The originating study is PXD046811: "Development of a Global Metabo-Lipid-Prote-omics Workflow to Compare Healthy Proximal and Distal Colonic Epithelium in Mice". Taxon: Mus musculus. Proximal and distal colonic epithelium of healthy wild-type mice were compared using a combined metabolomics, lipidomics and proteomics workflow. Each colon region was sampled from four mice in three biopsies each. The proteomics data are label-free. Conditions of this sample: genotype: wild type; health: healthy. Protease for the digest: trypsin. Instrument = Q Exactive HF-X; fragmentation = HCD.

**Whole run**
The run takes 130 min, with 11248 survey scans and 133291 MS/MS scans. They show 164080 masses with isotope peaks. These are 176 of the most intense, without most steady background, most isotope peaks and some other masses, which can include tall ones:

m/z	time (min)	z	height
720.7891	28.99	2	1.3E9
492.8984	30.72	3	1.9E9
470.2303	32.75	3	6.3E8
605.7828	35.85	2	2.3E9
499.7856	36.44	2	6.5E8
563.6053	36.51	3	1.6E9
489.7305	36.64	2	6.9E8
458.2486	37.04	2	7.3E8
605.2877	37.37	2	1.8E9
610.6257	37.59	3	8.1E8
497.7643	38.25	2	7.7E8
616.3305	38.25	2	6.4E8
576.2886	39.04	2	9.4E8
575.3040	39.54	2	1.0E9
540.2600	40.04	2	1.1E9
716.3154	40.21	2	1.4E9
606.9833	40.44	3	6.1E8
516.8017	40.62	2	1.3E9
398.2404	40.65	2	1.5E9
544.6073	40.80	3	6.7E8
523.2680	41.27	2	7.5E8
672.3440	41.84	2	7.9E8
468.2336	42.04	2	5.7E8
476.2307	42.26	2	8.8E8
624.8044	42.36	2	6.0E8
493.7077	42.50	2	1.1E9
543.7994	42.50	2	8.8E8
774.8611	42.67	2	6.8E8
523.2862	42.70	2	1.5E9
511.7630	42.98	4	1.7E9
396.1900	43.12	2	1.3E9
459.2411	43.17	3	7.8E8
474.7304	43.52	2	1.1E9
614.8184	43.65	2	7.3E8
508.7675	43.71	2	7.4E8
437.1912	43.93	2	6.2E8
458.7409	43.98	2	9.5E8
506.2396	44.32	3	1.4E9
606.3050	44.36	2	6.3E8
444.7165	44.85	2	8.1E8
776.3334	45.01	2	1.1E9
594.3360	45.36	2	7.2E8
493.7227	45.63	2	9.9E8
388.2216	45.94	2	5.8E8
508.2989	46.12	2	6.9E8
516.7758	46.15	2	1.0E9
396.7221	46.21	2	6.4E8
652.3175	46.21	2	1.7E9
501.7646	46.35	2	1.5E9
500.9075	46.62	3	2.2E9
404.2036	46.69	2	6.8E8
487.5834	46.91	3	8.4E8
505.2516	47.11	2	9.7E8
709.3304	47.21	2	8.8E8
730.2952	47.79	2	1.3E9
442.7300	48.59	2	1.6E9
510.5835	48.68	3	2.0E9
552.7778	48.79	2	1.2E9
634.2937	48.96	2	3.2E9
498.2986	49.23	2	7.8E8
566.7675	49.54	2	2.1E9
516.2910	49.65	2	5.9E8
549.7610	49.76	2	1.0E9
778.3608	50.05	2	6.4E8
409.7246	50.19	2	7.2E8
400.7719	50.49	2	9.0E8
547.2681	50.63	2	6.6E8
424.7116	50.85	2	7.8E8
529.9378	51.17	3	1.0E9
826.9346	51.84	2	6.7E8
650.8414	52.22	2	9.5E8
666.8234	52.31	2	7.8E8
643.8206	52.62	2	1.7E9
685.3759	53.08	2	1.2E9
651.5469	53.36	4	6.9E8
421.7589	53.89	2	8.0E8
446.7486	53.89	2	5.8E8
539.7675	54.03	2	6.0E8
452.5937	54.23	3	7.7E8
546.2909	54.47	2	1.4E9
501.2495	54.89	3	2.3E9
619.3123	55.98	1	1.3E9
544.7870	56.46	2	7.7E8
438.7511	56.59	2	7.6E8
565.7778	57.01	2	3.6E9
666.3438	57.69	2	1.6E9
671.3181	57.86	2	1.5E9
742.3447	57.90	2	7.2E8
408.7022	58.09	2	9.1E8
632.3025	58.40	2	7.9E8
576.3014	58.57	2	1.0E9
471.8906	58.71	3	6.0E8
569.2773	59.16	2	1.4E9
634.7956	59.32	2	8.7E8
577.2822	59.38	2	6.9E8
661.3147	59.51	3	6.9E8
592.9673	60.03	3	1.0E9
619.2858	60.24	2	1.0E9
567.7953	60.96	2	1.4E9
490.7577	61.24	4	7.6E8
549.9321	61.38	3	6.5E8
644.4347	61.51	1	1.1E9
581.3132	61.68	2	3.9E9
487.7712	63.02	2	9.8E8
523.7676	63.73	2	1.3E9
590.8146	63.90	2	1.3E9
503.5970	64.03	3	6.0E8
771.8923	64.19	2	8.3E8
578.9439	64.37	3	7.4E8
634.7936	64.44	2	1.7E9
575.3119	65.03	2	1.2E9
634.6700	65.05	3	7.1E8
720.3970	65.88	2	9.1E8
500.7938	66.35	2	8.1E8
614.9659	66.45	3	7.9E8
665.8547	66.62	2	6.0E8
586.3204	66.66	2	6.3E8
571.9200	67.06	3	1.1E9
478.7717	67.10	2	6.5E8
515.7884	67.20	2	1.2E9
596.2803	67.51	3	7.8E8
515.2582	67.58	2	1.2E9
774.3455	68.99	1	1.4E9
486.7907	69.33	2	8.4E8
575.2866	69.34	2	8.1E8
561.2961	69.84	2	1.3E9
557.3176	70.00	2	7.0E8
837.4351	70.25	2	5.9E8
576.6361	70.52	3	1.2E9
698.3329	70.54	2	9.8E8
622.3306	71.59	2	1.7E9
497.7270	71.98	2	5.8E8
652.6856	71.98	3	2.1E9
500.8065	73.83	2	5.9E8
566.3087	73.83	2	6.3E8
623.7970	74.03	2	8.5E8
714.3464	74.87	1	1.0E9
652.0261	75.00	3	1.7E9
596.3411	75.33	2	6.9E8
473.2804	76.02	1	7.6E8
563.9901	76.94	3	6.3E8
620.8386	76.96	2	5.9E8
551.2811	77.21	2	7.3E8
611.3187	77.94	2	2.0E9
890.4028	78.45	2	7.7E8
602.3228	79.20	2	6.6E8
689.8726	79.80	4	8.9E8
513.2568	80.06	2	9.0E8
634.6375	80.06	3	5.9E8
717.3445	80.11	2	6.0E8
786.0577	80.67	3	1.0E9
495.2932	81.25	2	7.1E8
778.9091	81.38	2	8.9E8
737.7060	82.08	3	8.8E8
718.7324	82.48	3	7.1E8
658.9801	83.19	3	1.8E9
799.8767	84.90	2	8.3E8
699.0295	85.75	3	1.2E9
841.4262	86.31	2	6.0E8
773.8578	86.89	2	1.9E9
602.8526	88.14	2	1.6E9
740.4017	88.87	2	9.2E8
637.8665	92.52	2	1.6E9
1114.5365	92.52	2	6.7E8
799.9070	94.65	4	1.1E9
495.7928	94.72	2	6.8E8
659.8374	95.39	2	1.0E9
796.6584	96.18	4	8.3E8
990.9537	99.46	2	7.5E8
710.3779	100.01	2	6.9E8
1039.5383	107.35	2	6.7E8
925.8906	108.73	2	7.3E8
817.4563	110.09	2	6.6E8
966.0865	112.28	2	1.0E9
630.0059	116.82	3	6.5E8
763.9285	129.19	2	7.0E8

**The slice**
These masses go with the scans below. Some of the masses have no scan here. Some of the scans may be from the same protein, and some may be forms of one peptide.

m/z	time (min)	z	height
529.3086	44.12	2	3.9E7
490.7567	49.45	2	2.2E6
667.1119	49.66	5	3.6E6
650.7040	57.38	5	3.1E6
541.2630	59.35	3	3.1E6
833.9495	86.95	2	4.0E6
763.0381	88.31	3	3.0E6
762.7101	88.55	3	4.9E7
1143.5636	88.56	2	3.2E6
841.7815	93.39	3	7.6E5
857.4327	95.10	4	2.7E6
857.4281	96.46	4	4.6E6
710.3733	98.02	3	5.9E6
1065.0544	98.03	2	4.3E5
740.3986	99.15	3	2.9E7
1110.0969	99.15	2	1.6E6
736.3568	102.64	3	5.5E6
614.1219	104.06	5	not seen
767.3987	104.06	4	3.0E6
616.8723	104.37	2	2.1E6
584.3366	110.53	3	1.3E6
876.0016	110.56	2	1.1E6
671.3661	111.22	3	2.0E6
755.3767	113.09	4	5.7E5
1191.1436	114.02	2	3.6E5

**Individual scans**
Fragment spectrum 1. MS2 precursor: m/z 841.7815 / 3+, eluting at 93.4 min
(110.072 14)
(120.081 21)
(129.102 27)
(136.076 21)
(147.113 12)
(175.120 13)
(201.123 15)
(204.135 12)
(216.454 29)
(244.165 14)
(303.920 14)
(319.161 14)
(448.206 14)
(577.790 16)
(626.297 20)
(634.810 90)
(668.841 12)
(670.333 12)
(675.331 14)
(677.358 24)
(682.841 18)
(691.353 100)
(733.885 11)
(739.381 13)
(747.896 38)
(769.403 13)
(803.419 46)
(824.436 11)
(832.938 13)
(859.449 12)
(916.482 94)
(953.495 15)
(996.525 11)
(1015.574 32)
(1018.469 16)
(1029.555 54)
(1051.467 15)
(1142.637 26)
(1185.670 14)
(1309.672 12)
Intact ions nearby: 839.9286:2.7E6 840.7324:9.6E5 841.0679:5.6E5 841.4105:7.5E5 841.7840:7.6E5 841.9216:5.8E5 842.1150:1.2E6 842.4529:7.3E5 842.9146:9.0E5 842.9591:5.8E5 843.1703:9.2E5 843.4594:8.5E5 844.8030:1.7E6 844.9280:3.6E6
Suggested sequence: FRGHLDNISNNLLIGAINIEN[+0.9840]GK (0.99)
Source protein: Aconitate hydratase, mitochondrial (Aco2, Q99KI0)
Interpreted peaks: 110.072 = Imm-H | 120.081 = Imm-F | 129.102 = y1-H2O | 147.113 = y1 | 201.123 = internal-IS | 204.135 = y2 | 319.161 = y3 | 448.206 = y4 | 577.790 = b10++ | 626.297 = b11-NH3++ | 634.810 = b11++ | 675.331 = y6 | 682.841 = b12-NH3++ | 691.353 = b12++ | 739.381 = b13-NH3++ | 747.896 = b13++ | 824.436 = b15-NH3++ | 859.449 = y8 | 916.482 = y9 | 953.495 = b8 | 1029.555 = y10 | 1142.637 = y11

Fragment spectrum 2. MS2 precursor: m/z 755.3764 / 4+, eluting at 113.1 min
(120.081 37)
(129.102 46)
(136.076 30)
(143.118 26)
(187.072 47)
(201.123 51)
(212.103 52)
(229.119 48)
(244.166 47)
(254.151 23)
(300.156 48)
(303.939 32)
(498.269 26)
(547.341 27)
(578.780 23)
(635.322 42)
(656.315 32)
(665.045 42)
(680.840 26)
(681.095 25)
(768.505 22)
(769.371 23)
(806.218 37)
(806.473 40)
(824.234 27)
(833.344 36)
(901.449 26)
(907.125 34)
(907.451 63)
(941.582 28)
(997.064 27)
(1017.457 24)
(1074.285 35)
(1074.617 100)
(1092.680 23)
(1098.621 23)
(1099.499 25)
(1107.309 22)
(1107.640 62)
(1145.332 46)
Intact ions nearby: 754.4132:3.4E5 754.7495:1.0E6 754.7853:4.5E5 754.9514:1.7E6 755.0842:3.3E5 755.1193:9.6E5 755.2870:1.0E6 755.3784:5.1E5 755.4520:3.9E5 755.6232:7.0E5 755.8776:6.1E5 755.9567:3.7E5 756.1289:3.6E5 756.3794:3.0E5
Suggested sequence: EGIPWTKVEYFDNGIIC[+57.0215]NLIEHSQR (0.60)
Source protein: Unconventional myosin-Ia (Myo1a, O88329), if the peptide is right
Interpreted peaks: 120.081 = Imm-F | 136.076 = Imm-Y | 187.072 = b2 | 300.156 = b3 | 498.269 = internal-IPWT | 578.780 = y9++ | 635.322 = y10++ | 656.315 = y5 | 907.125 = y22+++

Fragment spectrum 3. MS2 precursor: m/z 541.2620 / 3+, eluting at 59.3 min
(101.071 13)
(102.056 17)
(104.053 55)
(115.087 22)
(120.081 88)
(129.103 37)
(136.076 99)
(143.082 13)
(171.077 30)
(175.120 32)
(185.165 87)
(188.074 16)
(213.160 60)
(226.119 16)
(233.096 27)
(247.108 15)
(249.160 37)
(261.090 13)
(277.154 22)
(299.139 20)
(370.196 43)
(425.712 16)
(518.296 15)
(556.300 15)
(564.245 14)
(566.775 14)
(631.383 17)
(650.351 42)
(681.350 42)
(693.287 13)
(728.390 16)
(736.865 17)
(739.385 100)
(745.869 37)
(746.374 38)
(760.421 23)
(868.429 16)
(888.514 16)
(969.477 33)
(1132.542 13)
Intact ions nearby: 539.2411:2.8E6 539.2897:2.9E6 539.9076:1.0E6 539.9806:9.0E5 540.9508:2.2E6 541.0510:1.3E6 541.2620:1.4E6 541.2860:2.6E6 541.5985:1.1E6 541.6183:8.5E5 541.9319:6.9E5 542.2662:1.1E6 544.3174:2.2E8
Suggested sequence: MEDETQKELETLR (0.99)
Source protein: a variant or close relative of Phosphatidylinositol transfer protein beta isoform (Pitpnb, P53811)
Interpreted peaks: 101.071 = Imm-Q | 102.056 = Imm-E | 104.053 = Imm-M | 175.120 = y1 | 233.096 = a2 | 261.090 = b2 | 518.296 = y4 | 631.383 = y5 | 681.350 = y11++ | 736.865 = y12-H2O++ | 745.869 = y12++ | 746.374 = y12++ iso1 | 760.421 = y6 | 888.514 = y7

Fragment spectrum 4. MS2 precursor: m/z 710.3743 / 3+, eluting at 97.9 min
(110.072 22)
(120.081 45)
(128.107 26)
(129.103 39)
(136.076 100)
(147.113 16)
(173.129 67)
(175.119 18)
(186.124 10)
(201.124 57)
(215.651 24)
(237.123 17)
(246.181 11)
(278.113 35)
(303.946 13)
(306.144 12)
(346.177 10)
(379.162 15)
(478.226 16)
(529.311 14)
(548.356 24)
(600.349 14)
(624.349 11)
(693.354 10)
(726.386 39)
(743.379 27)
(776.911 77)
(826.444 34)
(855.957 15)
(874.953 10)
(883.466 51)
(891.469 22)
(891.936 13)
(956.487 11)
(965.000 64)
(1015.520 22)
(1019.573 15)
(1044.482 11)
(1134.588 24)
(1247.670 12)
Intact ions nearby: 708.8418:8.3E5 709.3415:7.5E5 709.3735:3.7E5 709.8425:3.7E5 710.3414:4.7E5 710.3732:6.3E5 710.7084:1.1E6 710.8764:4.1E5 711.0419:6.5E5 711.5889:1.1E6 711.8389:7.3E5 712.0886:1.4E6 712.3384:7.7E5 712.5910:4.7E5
Suggested sequence: VTYNVTGFIDKNNDLLFR (0.99)
Source protein: Unconventional myosin-Ia (Myo1a, O88329)
Interpreted peaks: 120.081 = Imm-F | 136.076 = Imm-Y | 173.129 = a2 | 175.119 = y1 | 201.124 = b2 | 278.113 = internal-YN | 306.144 = internal-TGF | 346.177 = b3-H2O | 379.162 = internal-TYN | 478.226 = b4 | 548.356 = y4 | 726.386 = y12++ | 776.911 = y13++ | 826.444 = y14++ | 874.953 = y15-NH3++ | 883.466 = y15++ | 891.469 = y7 | 956.487 = y16-NH3++ | 965.000 = y16++ | 1015.520 = y17++ | 1019.573 = y8 | 1134.588 = y9 | 1247.670 = y10

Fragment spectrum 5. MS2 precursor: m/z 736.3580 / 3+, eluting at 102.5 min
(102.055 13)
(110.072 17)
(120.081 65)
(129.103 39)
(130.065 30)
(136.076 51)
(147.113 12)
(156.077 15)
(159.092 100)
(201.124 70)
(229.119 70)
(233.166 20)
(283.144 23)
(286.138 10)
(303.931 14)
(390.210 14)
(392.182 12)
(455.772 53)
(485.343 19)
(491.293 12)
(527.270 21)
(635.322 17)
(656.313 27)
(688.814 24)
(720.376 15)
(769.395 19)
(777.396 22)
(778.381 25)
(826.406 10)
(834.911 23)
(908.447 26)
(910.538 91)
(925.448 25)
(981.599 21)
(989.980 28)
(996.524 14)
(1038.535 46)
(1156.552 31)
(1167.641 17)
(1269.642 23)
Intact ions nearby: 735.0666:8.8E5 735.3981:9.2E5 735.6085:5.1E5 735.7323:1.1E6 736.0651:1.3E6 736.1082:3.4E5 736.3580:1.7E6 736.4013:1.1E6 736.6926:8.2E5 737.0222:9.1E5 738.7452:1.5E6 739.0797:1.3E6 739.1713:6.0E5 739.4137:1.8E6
Suggested sequence: VEYFDNGIIC[+57.0215]NLIEHSQR (0.99)
Source protein: Unconventional myosin-Ia (Myo1a, O88329)
Interpreted peaks: 102.055 = Imm-E | 110.072 = Imm-H | 120.081 = Imm-F | 136.076 = Imm-Y | 201.124 = a2 | 229.119 = b2 | 390.210 = y3 | 392.182 = b3 | 527.270 = y4 | 635.322 = y10++ | 656.313 = y5 | 720.376 = y12++ | 769.395 = y6 | 777.396 = y13++ | 834.911 = y14++ | 908.447 = y15++ | 989.980 = y16++ | 996.524 = y8 | 1156.552 = y9 | 1269.642 = y10

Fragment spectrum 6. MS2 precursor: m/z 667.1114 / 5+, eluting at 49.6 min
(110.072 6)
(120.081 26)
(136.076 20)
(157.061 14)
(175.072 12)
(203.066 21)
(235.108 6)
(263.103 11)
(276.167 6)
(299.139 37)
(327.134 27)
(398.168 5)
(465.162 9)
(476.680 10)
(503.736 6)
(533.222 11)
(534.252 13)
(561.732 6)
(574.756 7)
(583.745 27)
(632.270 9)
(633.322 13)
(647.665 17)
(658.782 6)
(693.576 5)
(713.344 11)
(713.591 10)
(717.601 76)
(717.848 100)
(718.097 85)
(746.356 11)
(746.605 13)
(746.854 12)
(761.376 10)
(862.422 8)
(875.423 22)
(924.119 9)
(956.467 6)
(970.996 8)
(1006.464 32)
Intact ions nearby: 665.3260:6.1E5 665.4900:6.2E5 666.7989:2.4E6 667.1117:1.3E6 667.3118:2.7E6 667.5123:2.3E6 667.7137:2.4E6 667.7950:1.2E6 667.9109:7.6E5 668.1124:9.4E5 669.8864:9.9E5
Suggested sequence: SDFDPGQDTYQHPPKDSSGQRVDVSPTSQR (0.60)
Source protein: Aconitate hydratase, mitochondrial (Aco2, Q99KI0), if the peptide is right
Interpreted peaks: 110.072 = Imm-H | 120.081 = Imm-F | 136.076 = Imm-Y | 175.072 = a2 | 203.066 = b2 | 465.162 = b4 | 647.665 = y18+++ | 862.422 = y23+++ | 924.119 = y25+++ | 956.467 = y26+++ | 970.996 = y18++
Further peaks fit a co-eluting peptide: YYMNQVEETR [z=2] - 276.167 = y2 | 327.134 = b2 | 534.252 = y4 | 633.322 = y5 | 761.376 = y6 | 875.423 = y7 | 1006.464 = y8

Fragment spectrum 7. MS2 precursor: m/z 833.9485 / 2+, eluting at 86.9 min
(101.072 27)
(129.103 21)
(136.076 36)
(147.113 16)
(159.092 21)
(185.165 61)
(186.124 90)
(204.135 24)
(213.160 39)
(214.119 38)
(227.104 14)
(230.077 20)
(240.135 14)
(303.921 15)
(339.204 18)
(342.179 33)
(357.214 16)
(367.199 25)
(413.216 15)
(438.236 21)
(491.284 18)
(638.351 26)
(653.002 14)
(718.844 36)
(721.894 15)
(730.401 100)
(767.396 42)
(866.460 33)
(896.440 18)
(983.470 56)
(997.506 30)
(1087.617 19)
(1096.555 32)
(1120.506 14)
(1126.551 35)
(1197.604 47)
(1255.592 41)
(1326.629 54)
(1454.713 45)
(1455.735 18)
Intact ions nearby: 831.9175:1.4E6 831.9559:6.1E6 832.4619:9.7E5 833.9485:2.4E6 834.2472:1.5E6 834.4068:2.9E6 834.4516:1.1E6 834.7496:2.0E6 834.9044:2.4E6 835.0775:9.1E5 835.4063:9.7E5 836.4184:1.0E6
Suggested sequence: VLGSLTLSSEELAYGK (0.98)
Source protein: Unconventional myosin-Ia (Myo1a, O88329)
Interpreted peaks: 129.103 = y1-H2O | 136.076 = Imm-Y | 147.113 = y1 | 185.165 = a2 | 186.124 = y2-H2O | 204.135 = y2 | 213.160 = b2 | 339.204 = b4-H2O | 357.214 = b4 | 367.199 = y3 | 438.236 = y4 | 896.440 = y8 | 983.470 = y9 | 1096.555 = y10 | 1197.604 = y11
Further peaks fit a co-eluting peptide: NVQAEEMVEFSSGLK [z=2] - 214.119 = b2 | 342.179 = b3 | 413.216 = b4 | 491.284 = y5 | 638.351 = y6 | 767.396 = y7 | 866.460 = y8 | 997.506 = y9 | 1126.551 = y10 | 1255.592 = y11 | 1326.629 = y12

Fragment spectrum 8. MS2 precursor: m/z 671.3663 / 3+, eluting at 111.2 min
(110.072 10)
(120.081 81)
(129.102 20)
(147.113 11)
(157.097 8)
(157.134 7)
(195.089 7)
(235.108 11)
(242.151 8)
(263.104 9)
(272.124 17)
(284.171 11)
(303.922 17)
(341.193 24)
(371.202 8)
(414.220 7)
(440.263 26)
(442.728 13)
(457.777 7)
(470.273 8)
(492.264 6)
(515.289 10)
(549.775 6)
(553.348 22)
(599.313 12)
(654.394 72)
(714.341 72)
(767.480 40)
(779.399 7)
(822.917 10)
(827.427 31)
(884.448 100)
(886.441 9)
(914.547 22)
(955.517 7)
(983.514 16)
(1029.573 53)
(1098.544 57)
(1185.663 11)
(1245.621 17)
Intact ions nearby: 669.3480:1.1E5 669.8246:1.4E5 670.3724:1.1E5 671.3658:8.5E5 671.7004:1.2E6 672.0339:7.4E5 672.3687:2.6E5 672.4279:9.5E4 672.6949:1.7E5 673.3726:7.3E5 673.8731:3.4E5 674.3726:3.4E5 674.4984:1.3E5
Suggested sequence: RVDVEDLGVDFLTIVGHK (0.99)
Source protein: Selenocysteine lyase (Scly, Q9JLI6)
Interpreted peaks: 110.072 = Imm-H | 120.081 = Imm-F | 129.102 = y1-H2O | 147.113 = y1 | 157.097 = internal-GV | 195.089 = internal-GH | 235.108 = internal-DF-CO | 263.104 = internal-DF | 272.124 = internal-GVD | 284.171 = y2 | 341.193 = y3 | 371.202 = b3 | 414.220 = b7++ | 440.263 = y4 | 442.728 = b8++ | 457.777 = y8++ | 470.273 = b4 | 492.264 = b9++ | 515.289 = y9++ | 549.775 = b10++ | 553.348 = y5 | 599.313 = b5 | 654.394 = y6 | 714.341 = b6 | 767.480 = y7 | 827.427 = b7 | 884.448 = b8 | 914.547 = y8 | 955.517 = a9 | 983.514 = b9 | 1029.573 = y9 | 1098.544 = b10 | 1185.663 = y11 | 1245.621 = b11

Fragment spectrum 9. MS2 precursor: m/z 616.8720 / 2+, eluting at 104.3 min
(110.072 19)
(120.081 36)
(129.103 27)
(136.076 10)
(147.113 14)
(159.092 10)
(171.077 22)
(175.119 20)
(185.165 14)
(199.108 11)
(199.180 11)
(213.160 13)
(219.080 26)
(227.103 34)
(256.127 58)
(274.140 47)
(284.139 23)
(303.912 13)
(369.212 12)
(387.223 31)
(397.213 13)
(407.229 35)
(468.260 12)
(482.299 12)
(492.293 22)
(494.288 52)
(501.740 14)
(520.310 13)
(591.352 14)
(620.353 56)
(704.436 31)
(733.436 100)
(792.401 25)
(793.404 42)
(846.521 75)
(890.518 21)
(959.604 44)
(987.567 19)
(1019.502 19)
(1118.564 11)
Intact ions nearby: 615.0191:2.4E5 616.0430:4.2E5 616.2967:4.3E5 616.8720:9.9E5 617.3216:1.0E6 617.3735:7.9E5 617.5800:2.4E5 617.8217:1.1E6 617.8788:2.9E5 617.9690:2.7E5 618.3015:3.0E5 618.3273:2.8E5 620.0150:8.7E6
Suggested sequence: SSVLLIQAFVR (0.99)
Source protein: Unconventional myosin-Ia (Myo1a, O88329)
Interpreted peaks: 120.081 = Imm-F | 175.119 = y1 | 185.165 = internal-VL-CO | 213.160 = internal-VL | 256.127 = b3-H2O | 274.140 = b3 | 369.212 = b4-H2O | 387.223 = b4 | 482.299 = b5-H2O | 492.293 = y4 | 620.353 = y5 | 733.436 = y6 | 846.521 = y7 | 959.604 = y8
Further peaks fit a co-eluting peptide: DMPWLALPYK [z=2] - 147.113 = y1 | 407.229 = y3 | 520.310 = y4 | 591.352 = y5 | 704.436 = y6 | 890.518 = y7 | 987.567 = y8

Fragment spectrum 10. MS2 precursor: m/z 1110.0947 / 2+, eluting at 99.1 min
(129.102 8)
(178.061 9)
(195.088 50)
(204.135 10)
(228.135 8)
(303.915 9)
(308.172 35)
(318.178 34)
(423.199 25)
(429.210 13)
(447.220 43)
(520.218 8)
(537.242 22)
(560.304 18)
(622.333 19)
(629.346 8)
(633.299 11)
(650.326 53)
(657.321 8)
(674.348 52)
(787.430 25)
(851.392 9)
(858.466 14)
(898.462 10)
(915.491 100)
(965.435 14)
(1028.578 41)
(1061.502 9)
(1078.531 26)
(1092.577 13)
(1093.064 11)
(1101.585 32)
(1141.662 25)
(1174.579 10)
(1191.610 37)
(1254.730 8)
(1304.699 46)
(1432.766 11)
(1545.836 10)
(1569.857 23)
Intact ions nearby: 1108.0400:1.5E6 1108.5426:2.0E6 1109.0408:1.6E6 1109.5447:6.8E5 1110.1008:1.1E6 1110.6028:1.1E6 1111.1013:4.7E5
Suggested sequence: GHLDNISNNLLIGAINIENGK (0.99)
Source protein: Aconitate hydratase, mitochondrial (Aco2, Q99KI0)
Interpreted peaks: 129.102 = y1-H2O | 195.088 = b2 | 204.135 = y2 | 228.135 = internal-NI | 308.172 = b3 | 318.178 = y3 | 423.199 = b4 | 429.210 = y4-H2O | 447.220 = y4 | 520.218 = b5-NH3 | 537.242 = b5 | 560.304 = y5 | 622.333 = a6 | 633.299 = b6-NH3 | 650.326 = b6 | 657.321 = y6-NH3 | 674.348 = y6 | 787.430 = y7 | 851.392 = b8 | 858.466 = y8 | 898.462 = y9-NH3 | 915.491 = y9 | 965.435 = b9 | 1028.578 = y10 | 1061.502 = b10-NH3 | 1078.531 = b10 | 1101.585 = precursor-NH3++ | 1141.662 = y11 | 1174.579 = b11-NH3 | 1191.610 = b11 | 1254.730 = y12 | 1304.699 = b12 | 1432.766 = b14 | 1545.836 = b15 | 1569.857 = y15

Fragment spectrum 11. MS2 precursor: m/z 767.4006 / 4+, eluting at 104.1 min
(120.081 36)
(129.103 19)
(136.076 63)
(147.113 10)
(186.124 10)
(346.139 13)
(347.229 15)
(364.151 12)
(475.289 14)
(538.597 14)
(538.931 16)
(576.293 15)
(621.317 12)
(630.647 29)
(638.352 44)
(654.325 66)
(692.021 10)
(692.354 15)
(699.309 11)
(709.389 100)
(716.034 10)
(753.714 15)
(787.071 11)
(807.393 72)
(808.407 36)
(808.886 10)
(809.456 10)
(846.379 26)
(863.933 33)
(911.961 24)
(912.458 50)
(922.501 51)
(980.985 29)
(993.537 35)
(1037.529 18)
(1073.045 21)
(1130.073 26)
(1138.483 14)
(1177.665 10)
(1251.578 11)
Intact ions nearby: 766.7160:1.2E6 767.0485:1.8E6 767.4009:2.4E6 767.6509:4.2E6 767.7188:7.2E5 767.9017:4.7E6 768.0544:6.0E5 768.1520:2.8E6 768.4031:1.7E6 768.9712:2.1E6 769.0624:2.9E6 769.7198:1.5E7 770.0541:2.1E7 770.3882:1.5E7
Suggested sequence: YRDYTFYELKPHIYALANVAYQSLK (0.99)
Source protein: Unconventional myosin-Ia (Myo1a, O88329)
Interpreted peaks: 120.081 = Imm-F | 129.103 = y1-H2O | 136.076 = Imm-Y | 147.113 = y1 | 347.229 = y3 | 475.289 = y4 | 538.597 = b12+++ | 538.931 = b12+++ iso1 | 576.293 = b13+++ | 630.647 = b14+++ | 638.352 = y5 | 654.325 = b15+++ | 692.021 = b16+++ | 692.354 = b16+++ iso1 | 699.309 = b5 | 709.389 = y6 | 753.714 = b18+++ | 807.393 = b12++ | 846.379 = b6 | 863.933 = b13++ | 922.501 = y8 | 980.985 = b15++ | 993.537 = y9 | 1037.529 = b16++ | 1073.045 = b17++ | 1130.073 = b18++ | 1138.483 = b8 | 1177.665 = y11 | 1251.578 = b9

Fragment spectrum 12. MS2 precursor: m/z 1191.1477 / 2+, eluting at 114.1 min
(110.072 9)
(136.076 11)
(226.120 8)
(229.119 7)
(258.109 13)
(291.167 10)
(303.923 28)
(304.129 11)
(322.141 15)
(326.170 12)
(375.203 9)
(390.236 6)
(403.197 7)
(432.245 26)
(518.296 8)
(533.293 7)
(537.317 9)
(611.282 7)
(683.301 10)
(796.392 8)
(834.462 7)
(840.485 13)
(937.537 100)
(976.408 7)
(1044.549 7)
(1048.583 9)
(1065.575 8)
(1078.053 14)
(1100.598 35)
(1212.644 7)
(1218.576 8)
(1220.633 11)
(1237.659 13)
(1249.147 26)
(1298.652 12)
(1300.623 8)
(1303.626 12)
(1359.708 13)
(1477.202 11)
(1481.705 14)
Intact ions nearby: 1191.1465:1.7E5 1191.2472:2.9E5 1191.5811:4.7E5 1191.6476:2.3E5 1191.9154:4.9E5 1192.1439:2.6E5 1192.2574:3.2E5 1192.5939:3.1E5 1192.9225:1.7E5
Suggested sequence: LLPIDGANDLFFQPPPLTPTSK (0.90)
Source protein: Protein O-GlcNAcase (Oga, Q9EQQ9)
Interpreted peaks: 326.170 = internal-PID | 432.245 = y4 | 533.293 = y5 | 840.485 = y8 | 937.537 = y9 | 1048.583 = y10-NH3 | 1065.575 = y10 | 1078.053 = y20++ | 1212.644 = y11 | 1359.708 = y12

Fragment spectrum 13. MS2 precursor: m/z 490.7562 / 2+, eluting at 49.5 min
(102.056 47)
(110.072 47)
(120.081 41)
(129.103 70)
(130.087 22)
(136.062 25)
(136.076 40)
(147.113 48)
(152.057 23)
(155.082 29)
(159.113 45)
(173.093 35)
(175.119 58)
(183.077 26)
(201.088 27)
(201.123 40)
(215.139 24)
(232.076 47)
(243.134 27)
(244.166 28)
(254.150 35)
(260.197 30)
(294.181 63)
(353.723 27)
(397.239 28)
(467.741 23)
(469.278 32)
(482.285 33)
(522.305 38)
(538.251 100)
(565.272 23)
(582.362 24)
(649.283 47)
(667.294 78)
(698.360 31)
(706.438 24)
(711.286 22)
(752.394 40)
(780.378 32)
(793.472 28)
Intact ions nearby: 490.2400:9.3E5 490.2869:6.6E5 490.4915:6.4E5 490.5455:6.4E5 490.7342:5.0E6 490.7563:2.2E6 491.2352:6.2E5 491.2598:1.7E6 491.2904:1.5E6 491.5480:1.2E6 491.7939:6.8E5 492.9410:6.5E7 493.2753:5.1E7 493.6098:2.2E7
Suggested sequence: EVTEAYLR (0.90)
Source protein: Isoform C of Cytosolic acyl coenzyme A thioester hydrolase (Acot7, Q91V12-3)
Interpreted peaks: 102.056 = a1 | 136.076 = Imm-Y | 175.119 = y1 | 201.123 = a2 | 522.305 = y4 | 752.394 = y6

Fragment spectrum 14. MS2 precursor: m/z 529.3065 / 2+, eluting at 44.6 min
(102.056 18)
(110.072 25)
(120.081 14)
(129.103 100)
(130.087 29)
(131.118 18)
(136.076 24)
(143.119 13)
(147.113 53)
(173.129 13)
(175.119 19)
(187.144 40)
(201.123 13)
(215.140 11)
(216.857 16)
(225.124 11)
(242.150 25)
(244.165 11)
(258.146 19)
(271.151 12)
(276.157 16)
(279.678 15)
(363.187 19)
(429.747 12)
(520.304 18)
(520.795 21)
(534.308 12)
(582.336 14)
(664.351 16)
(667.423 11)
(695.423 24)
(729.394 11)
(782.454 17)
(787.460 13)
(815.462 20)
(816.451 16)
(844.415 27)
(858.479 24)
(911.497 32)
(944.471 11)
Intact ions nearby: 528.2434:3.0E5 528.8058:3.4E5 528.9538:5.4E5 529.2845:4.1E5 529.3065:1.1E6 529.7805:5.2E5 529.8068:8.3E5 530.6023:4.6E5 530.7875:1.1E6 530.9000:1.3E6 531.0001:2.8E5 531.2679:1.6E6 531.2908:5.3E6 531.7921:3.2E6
Suggested sequence: NRPLTLSEK (0.99)
Source protein: Aconitate hydratase, mitochondrial (Aco2, Q99KI0)
Interpreted peaks: 102.056 = Imm-E | 129.103 = y1-H2O | 130.087 = y1-NH3 | 147.113 = y1 | 258.146 = y2-H2O | 271.151 = b2 | 276.157 = y2 | 363.187 = y3 | 520.304 = precursor-H2O++ | 520.795 = precursor-NH3++ | 582.336 = b5 | 667.423 = a6 | 695.423 = b6 | 782.454 = b7 | 787.460 = y7 | 911.497 = b8

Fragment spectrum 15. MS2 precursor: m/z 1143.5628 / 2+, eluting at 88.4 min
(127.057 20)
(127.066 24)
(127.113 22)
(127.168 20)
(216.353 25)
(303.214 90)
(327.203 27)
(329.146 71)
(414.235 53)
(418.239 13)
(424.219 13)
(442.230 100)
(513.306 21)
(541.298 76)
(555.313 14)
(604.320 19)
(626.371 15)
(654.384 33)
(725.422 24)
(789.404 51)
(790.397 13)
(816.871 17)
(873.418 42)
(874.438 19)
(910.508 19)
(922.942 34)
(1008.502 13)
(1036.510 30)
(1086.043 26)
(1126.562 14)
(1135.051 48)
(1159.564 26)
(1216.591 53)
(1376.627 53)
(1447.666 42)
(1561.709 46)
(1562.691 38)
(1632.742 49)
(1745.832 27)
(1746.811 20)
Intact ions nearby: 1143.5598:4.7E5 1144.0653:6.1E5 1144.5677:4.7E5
Suggested sequence: DVGGIVLANAC[+57.0215]GPC[+57.0215]IGQWDRK (0.99)
Source protein: Aconitate hydratase, mitochondrial (Aco2, Q99KI0)
Interpreted peaks: 303.214 = y2 | 327.203 = internal-VGGI | 329.146 = b4 | 414.235 = a5 | 418.239 = y3 | 424.219 = b5-H2O | 442.230 = b5 | 513.306 = a6 | 541.298 = b6 | 604.320 = y4 | 654.384 = b7 | 725.422 = b8 | 789.404 = y6 | 816.871 = y14++ | 873.418 = y15++ | 910.508 = b10 | 922.942 = y16++ | 1036.510 = y19++ | 1086.043 = y20++ | 1135.051 = precursor-NH3++ | 1159.564 = y9 | 1216.591 = y10 | 1376.627 = y11 | 1447.666 = y12 | 1561.709 = y13 | 1632.742 = y14 | 1745.832 = y15

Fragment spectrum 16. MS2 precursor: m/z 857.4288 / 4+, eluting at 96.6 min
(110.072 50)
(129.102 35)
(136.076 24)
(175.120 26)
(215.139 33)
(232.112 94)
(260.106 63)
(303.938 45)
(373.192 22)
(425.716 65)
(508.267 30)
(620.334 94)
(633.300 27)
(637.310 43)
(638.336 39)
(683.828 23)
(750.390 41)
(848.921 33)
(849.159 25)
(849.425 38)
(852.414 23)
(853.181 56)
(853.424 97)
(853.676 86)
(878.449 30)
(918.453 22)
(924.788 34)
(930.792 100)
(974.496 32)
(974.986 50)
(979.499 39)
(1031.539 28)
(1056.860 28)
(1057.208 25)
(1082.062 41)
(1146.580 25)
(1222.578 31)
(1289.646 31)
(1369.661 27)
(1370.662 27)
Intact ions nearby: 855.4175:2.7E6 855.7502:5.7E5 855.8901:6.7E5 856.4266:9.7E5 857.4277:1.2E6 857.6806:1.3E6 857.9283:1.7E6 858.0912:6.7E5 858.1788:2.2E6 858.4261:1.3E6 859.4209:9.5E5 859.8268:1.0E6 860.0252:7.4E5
Suggested sequence: C[+57.0215]VIKHPN[+0.9840]GTQETILLNHTFNETQIEWFR (0.90)
Source protein: Aconitate hydratase, mitochondrial (Aco2, Q99KI0)
Interpreted peaks: 110.072 = Imm-H | 175.120 = y1 | 215.139 = internal-TI | 232.112 = a2 | 260.106 = b2 | 373.192 = b3 | 425.716 = b7++ | 508.267 = y3 | 620.334 = b5-H2O | 633.300 = b11++ | 637.310 = y4 | 638.336 = b5 | 683.828 = b12++ | 750.390 = y5 | 852.414 = y13-H2O++ | 853.181 = precursor-NH3++++ | 878.449 = y6 | 930.792 = b24+++ | 974.496 = y15++ | 979.499 = y7 | 1222.578 = y9 | 1369.661 = y10 | 1370.662 = y10 iso1

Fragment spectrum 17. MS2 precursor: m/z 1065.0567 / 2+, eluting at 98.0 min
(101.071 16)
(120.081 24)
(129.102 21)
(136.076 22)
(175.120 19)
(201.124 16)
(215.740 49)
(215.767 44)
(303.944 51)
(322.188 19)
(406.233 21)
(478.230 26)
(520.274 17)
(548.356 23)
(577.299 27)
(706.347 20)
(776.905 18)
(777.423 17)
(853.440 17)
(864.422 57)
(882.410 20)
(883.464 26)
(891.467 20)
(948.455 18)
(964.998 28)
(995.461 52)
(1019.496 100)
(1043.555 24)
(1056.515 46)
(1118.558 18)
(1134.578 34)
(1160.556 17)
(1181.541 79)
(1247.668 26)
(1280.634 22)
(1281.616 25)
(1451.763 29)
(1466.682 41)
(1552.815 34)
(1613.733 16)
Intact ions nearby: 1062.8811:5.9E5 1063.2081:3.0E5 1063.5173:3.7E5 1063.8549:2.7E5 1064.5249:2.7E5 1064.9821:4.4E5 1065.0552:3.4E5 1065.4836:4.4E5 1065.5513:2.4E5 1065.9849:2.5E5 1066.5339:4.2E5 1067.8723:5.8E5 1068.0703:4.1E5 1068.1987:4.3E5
Same neutral mass as scan 4, in a different charge state and at about the same time. Shared peaks include that scan's b4, y1, y4, y7, y10, y13++, y15++ and y16++.
Suggested sequence: VTYNVTGFIDKNNDLLFR (0.99)
Source protein: Unconventional myosin-Ia (Myo1a, O88329)
Interpreted peaks: 120.081 = Imm-F | 136.076 = Imm-Y | 175.120 = y1 | 201.124 = b2 | 322.188 = y2 | 478.230 = b4 | 548.356 = y4 | 577.299 = b5 | 776.905 = y13++ | 777.423 = y6 | 864.422 = b8-H2O | 883.464 = y15++ | 891.467 = y7 | 964.998 = y16++ | 1247.668 = y10 | 1451.763 = y12 | 1552.815 = y13

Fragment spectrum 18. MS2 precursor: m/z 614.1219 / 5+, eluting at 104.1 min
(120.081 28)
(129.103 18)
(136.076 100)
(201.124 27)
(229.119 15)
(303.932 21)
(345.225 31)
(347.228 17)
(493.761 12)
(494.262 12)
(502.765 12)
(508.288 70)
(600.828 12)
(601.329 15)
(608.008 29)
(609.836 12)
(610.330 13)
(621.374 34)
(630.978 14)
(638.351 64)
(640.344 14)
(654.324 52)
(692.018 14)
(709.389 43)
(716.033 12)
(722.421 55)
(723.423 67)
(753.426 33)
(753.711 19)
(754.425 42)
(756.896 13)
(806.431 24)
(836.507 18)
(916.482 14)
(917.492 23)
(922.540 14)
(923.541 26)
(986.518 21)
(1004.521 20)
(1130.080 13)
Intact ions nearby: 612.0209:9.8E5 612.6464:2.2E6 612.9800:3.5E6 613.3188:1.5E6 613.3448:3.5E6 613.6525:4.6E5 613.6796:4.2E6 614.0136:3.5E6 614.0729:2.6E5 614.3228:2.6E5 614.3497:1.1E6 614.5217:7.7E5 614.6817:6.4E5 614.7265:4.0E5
The same neutral mass as scan 11, in a different charge state and at about the same time. The peaks in common include scan 11's b15+++, b16+++, b18++, b18+++, y3, y5 and y6.
Suggested sequence: YRDYTFYELKPHIYALANVAYQSLK (0.90)
Source protein: Unconventional myosin-Ia (Myo1a, O88329)
Interpreted peaks: 120.081 = Imm-F | 129.103 = y1-H2O | 136.076 = Imm-Y | 347.228 = y3 | 638.351 = y5 | 654.324 = b15+++ | 692.018 = b16+++ | 709.389 = y6 | 753.711 = b18+++ | 916.482 = y23+++ | 1130.080 = b18++
Further peaks fit a co-eluting peptide: DLRPGTLYSLTLYGLR [z=3] - 229.119 = b2 | 345.225 = y3 | 508.288 = y4 | 621.374 = y5 | 640.344 = b6 | 722.421 = y6 | 753.426 = b7 | 922.540 = y8

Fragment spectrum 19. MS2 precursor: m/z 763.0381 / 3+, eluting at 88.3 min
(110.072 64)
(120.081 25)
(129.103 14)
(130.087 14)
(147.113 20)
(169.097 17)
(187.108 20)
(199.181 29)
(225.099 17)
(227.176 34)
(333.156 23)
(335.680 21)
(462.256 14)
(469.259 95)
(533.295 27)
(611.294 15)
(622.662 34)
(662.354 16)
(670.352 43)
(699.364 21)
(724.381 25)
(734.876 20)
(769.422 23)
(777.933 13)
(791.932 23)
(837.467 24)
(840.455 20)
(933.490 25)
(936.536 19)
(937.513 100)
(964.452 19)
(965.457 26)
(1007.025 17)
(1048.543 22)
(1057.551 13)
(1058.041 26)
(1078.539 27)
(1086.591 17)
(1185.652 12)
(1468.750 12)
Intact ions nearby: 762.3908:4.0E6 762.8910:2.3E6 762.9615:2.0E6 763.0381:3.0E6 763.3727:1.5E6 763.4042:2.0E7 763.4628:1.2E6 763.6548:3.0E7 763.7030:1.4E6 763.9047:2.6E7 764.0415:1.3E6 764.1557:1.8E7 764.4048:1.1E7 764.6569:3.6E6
Suggested sequence: unidentified

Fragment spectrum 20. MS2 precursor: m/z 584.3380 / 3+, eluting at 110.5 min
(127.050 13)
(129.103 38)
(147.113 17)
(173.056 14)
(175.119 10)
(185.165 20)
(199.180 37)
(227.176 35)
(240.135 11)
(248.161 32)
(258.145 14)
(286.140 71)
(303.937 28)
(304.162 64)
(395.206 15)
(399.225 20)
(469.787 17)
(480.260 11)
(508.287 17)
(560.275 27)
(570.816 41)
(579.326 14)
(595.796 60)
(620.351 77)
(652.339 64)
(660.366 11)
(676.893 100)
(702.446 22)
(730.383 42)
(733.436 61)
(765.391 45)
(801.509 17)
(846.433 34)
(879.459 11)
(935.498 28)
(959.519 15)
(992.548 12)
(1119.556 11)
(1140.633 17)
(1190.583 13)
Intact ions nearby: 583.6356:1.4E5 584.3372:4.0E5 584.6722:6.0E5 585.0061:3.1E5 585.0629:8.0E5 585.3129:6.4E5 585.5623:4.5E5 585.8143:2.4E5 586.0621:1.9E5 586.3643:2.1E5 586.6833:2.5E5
Suggested sequence: GDILLVSDHVVELLTK (0.99)
Source protein: Unconventional myosin-Ia (Myo1a, O88329)
Interpreted peaks: 129.103 = y1-H2O | 147.113 = y1 | 173.056 = b2 | 199.180 = internal-IL-CO | 227.176 = internal-IL | 248.161 = y2 | 258.145 = a3 | 286.140 = b3 | 399.225 = b4 | 469.787 = y8++ | 570.816 = y10++ | 620.351 = y11++ | 676.893 = y12++ | 702.446 = y6 | 733.436 = y13++ | 801.509 = y7 | 1140.633 = y10
Further peaks fit a co-eluting peptide: VSHALAEGLGVIAC[+57.0215]IGEKLDER [z=4] - 175.119 = y1 | 304.162 = y2 | 395.206 = b4 | 508.287 = b5 | 579.326 = b6 | 660.366 = y5 | 765.391 = b8 | 846.433 = y7 | 935.498 = b10 | 959.519 = y8 | 1190.583 = y10

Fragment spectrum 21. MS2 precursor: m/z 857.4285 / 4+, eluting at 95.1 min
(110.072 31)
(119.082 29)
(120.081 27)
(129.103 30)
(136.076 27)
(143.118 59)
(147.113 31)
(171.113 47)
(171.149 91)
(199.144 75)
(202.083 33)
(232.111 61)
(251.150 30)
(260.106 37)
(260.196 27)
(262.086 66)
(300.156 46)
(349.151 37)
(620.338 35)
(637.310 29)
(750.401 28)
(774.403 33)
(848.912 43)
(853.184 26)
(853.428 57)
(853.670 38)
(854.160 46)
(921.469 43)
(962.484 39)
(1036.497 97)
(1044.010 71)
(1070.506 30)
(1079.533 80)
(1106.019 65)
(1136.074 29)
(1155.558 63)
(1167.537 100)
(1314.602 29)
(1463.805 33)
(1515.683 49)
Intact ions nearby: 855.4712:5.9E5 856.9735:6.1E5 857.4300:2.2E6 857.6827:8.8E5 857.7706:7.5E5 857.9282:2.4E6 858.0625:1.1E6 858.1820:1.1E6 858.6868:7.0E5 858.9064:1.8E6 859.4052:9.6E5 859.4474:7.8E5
Suggested sequence: C[+57.0215]VIKHPN[+0.9840]GTQETILLNHTFNETQIEWFR (0.35); alternatively C[+57.0215]VIKHPNGTQETILLN[+0.9840]HTFNETQIEWFR (0.05)
These differ only in where the modification sits.
Source protein: Aconitate hydratase, mitochondrial (Aco2, Q99KI0), if the peptide is right
Interpreted peaks, assuming the first: 110.072 = Imm-H | 120.081 = Imm-F | 232.111 = a2 | 251.150 = b4++ | 260.106 = b2 | 620.338 = b5-H2O | 637.310 = y4 | 750.401 = y5 | 853.184 = precursor-NH3++++ | 853.428 = precursor-NH3++++ iso1 | 962.484 = y7-NH3

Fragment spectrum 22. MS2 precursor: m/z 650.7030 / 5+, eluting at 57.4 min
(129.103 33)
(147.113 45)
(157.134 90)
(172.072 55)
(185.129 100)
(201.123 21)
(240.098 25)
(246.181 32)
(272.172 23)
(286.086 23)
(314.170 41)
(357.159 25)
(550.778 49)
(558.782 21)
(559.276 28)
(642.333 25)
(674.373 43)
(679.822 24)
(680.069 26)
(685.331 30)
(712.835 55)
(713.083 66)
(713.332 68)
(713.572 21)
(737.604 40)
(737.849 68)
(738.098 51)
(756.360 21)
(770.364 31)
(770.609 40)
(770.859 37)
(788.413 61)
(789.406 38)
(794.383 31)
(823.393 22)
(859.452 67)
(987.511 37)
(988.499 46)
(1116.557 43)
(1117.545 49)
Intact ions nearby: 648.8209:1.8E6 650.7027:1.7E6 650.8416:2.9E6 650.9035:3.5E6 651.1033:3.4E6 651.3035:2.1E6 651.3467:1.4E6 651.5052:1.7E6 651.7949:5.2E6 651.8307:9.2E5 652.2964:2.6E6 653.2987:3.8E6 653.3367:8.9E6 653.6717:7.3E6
Suggested sequence: GNMVDQHSPEEGTRPHFITC[+57.0215]TVEHDSIR (0.60)
Source protein: Selenocysteine lyase (Scly, Q9JLI6), if the peptide is right
Interpreted peaks: 172.072 = b2 | 286.086 = b3-NH3 | 756.360 = y6 | 794.383 = y20+++ | 823.393 = y21+++
Further peaks fit a co-eluting peptide: ALEQANGELEVK [z=2] - 147.113 = y1 | 185.129 = b2 | 246.181 = y2 | 314.170 = b3 | 674.373 = y6 | 788.413 = y7 | 859.452 = y8 | 987.511 = y9 | 1116.557 = y10

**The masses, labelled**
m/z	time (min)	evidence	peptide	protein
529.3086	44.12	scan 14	NRPLTLSEK	Aco2
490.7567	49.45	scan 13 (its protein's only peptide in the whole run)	EVTEAYLR	Acot7 (rests on one peptide)
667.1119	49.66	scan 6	SDFDPGQDTYQHPPKDSSGQRVDVSPTSQR (uncertain)	Aco2, if the peptide is right
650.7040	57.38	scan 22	GNMVDQHSPEEGTRPHFITC[+57.0215]TVEHDSIR (uncertain)	Scly, if the peptide is right
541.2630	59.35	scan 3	MEDETQKELETLR	a variant or close relative of Pitpnb
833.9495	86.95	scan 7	VLGSLTLSSEELAYGK	Myo1a
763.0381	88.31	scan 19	no label	-
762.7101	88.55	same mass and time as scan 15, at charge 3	DVGGIVLANAC[+57.0215]GPC[+57.0215]IGQWDRK	Aco2
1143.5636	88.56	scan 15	DVGGIVLANAC[+57.0215]GPC[+57.0215]IGQWDRK	Aco2
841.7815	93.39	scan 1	FRGHLDNISNNLLIGAINIEN[+0.9840]GK	Aco2
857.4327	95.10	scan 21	C[+57.0215]VIKHPN[+0.9840]GTQETILLNHTFNETQIEWFR (only a guess)	Aco2, if the peptide is right
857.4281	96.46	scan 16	C[+57.0215]VIKHPN[+0.9840]GTQETILLNHTFNETQIEWFR	Aco2
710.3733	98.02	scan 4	VTYNVTGFIDKNNDLLFR	Myo1a
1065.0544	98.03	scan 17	VTYNVTGFIDKNNDLLFR	Myo1a
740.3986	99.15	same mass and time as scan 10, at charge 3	GHLDNISNNLLIGAINIENGK	Aco2
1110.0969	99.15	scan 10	GHLDNISNNLLIGAINIENGK	Aco2
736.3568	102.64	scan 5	VEYFDNGIIC[+57.0215]NLIEHSQR	Myo1a
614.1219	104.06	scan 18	YRDYTFYELKPHIYALANVAYQSLK	Myo1a
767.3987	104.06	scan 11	YRDYTFYELKPHIYALANVAYQSLK	Myo1a
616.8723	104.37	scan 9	SSVLLIQAFVR	Myo1a
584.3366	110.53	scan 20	GDILLVSDHVVELLTK	Myo1a
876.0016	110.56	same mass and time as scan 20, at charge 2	GDILLVSDHVVELLTK	Myo1a
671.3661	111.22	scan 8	RVDVEDLGVDFLTIVGHK	Scly
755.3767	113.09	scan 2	EGIPWTKVEYFDNGIIC[+57.0215]NLIEHSQR (uncertain)	Myo1a, if the peptide is right
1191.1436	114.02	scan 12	LLPIDGANDLFFQPPPLTPTSK	Oga

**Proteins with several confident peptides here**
- Scans 1, 10, 14, 15 and 16: 5 peptides of Aconitate hydratase, mitochondrial (Aco2, Q99KI0). These scans cover residues 60-68, 438-458, 606-628 and 740-767 of its 780 residues. Scans 6 and 21 may belong here too.
- Scans 4, 5, 7, 9, 11, 17, 18 and 20: 6 peptides of Unconventional myosin-Ia (Myo1a, O88329). These scans cover residues 65-89, 430-447, 512-529, 660-675, 745-755 and 967-982 of its 1043 residues. Scan 2 may belong here too.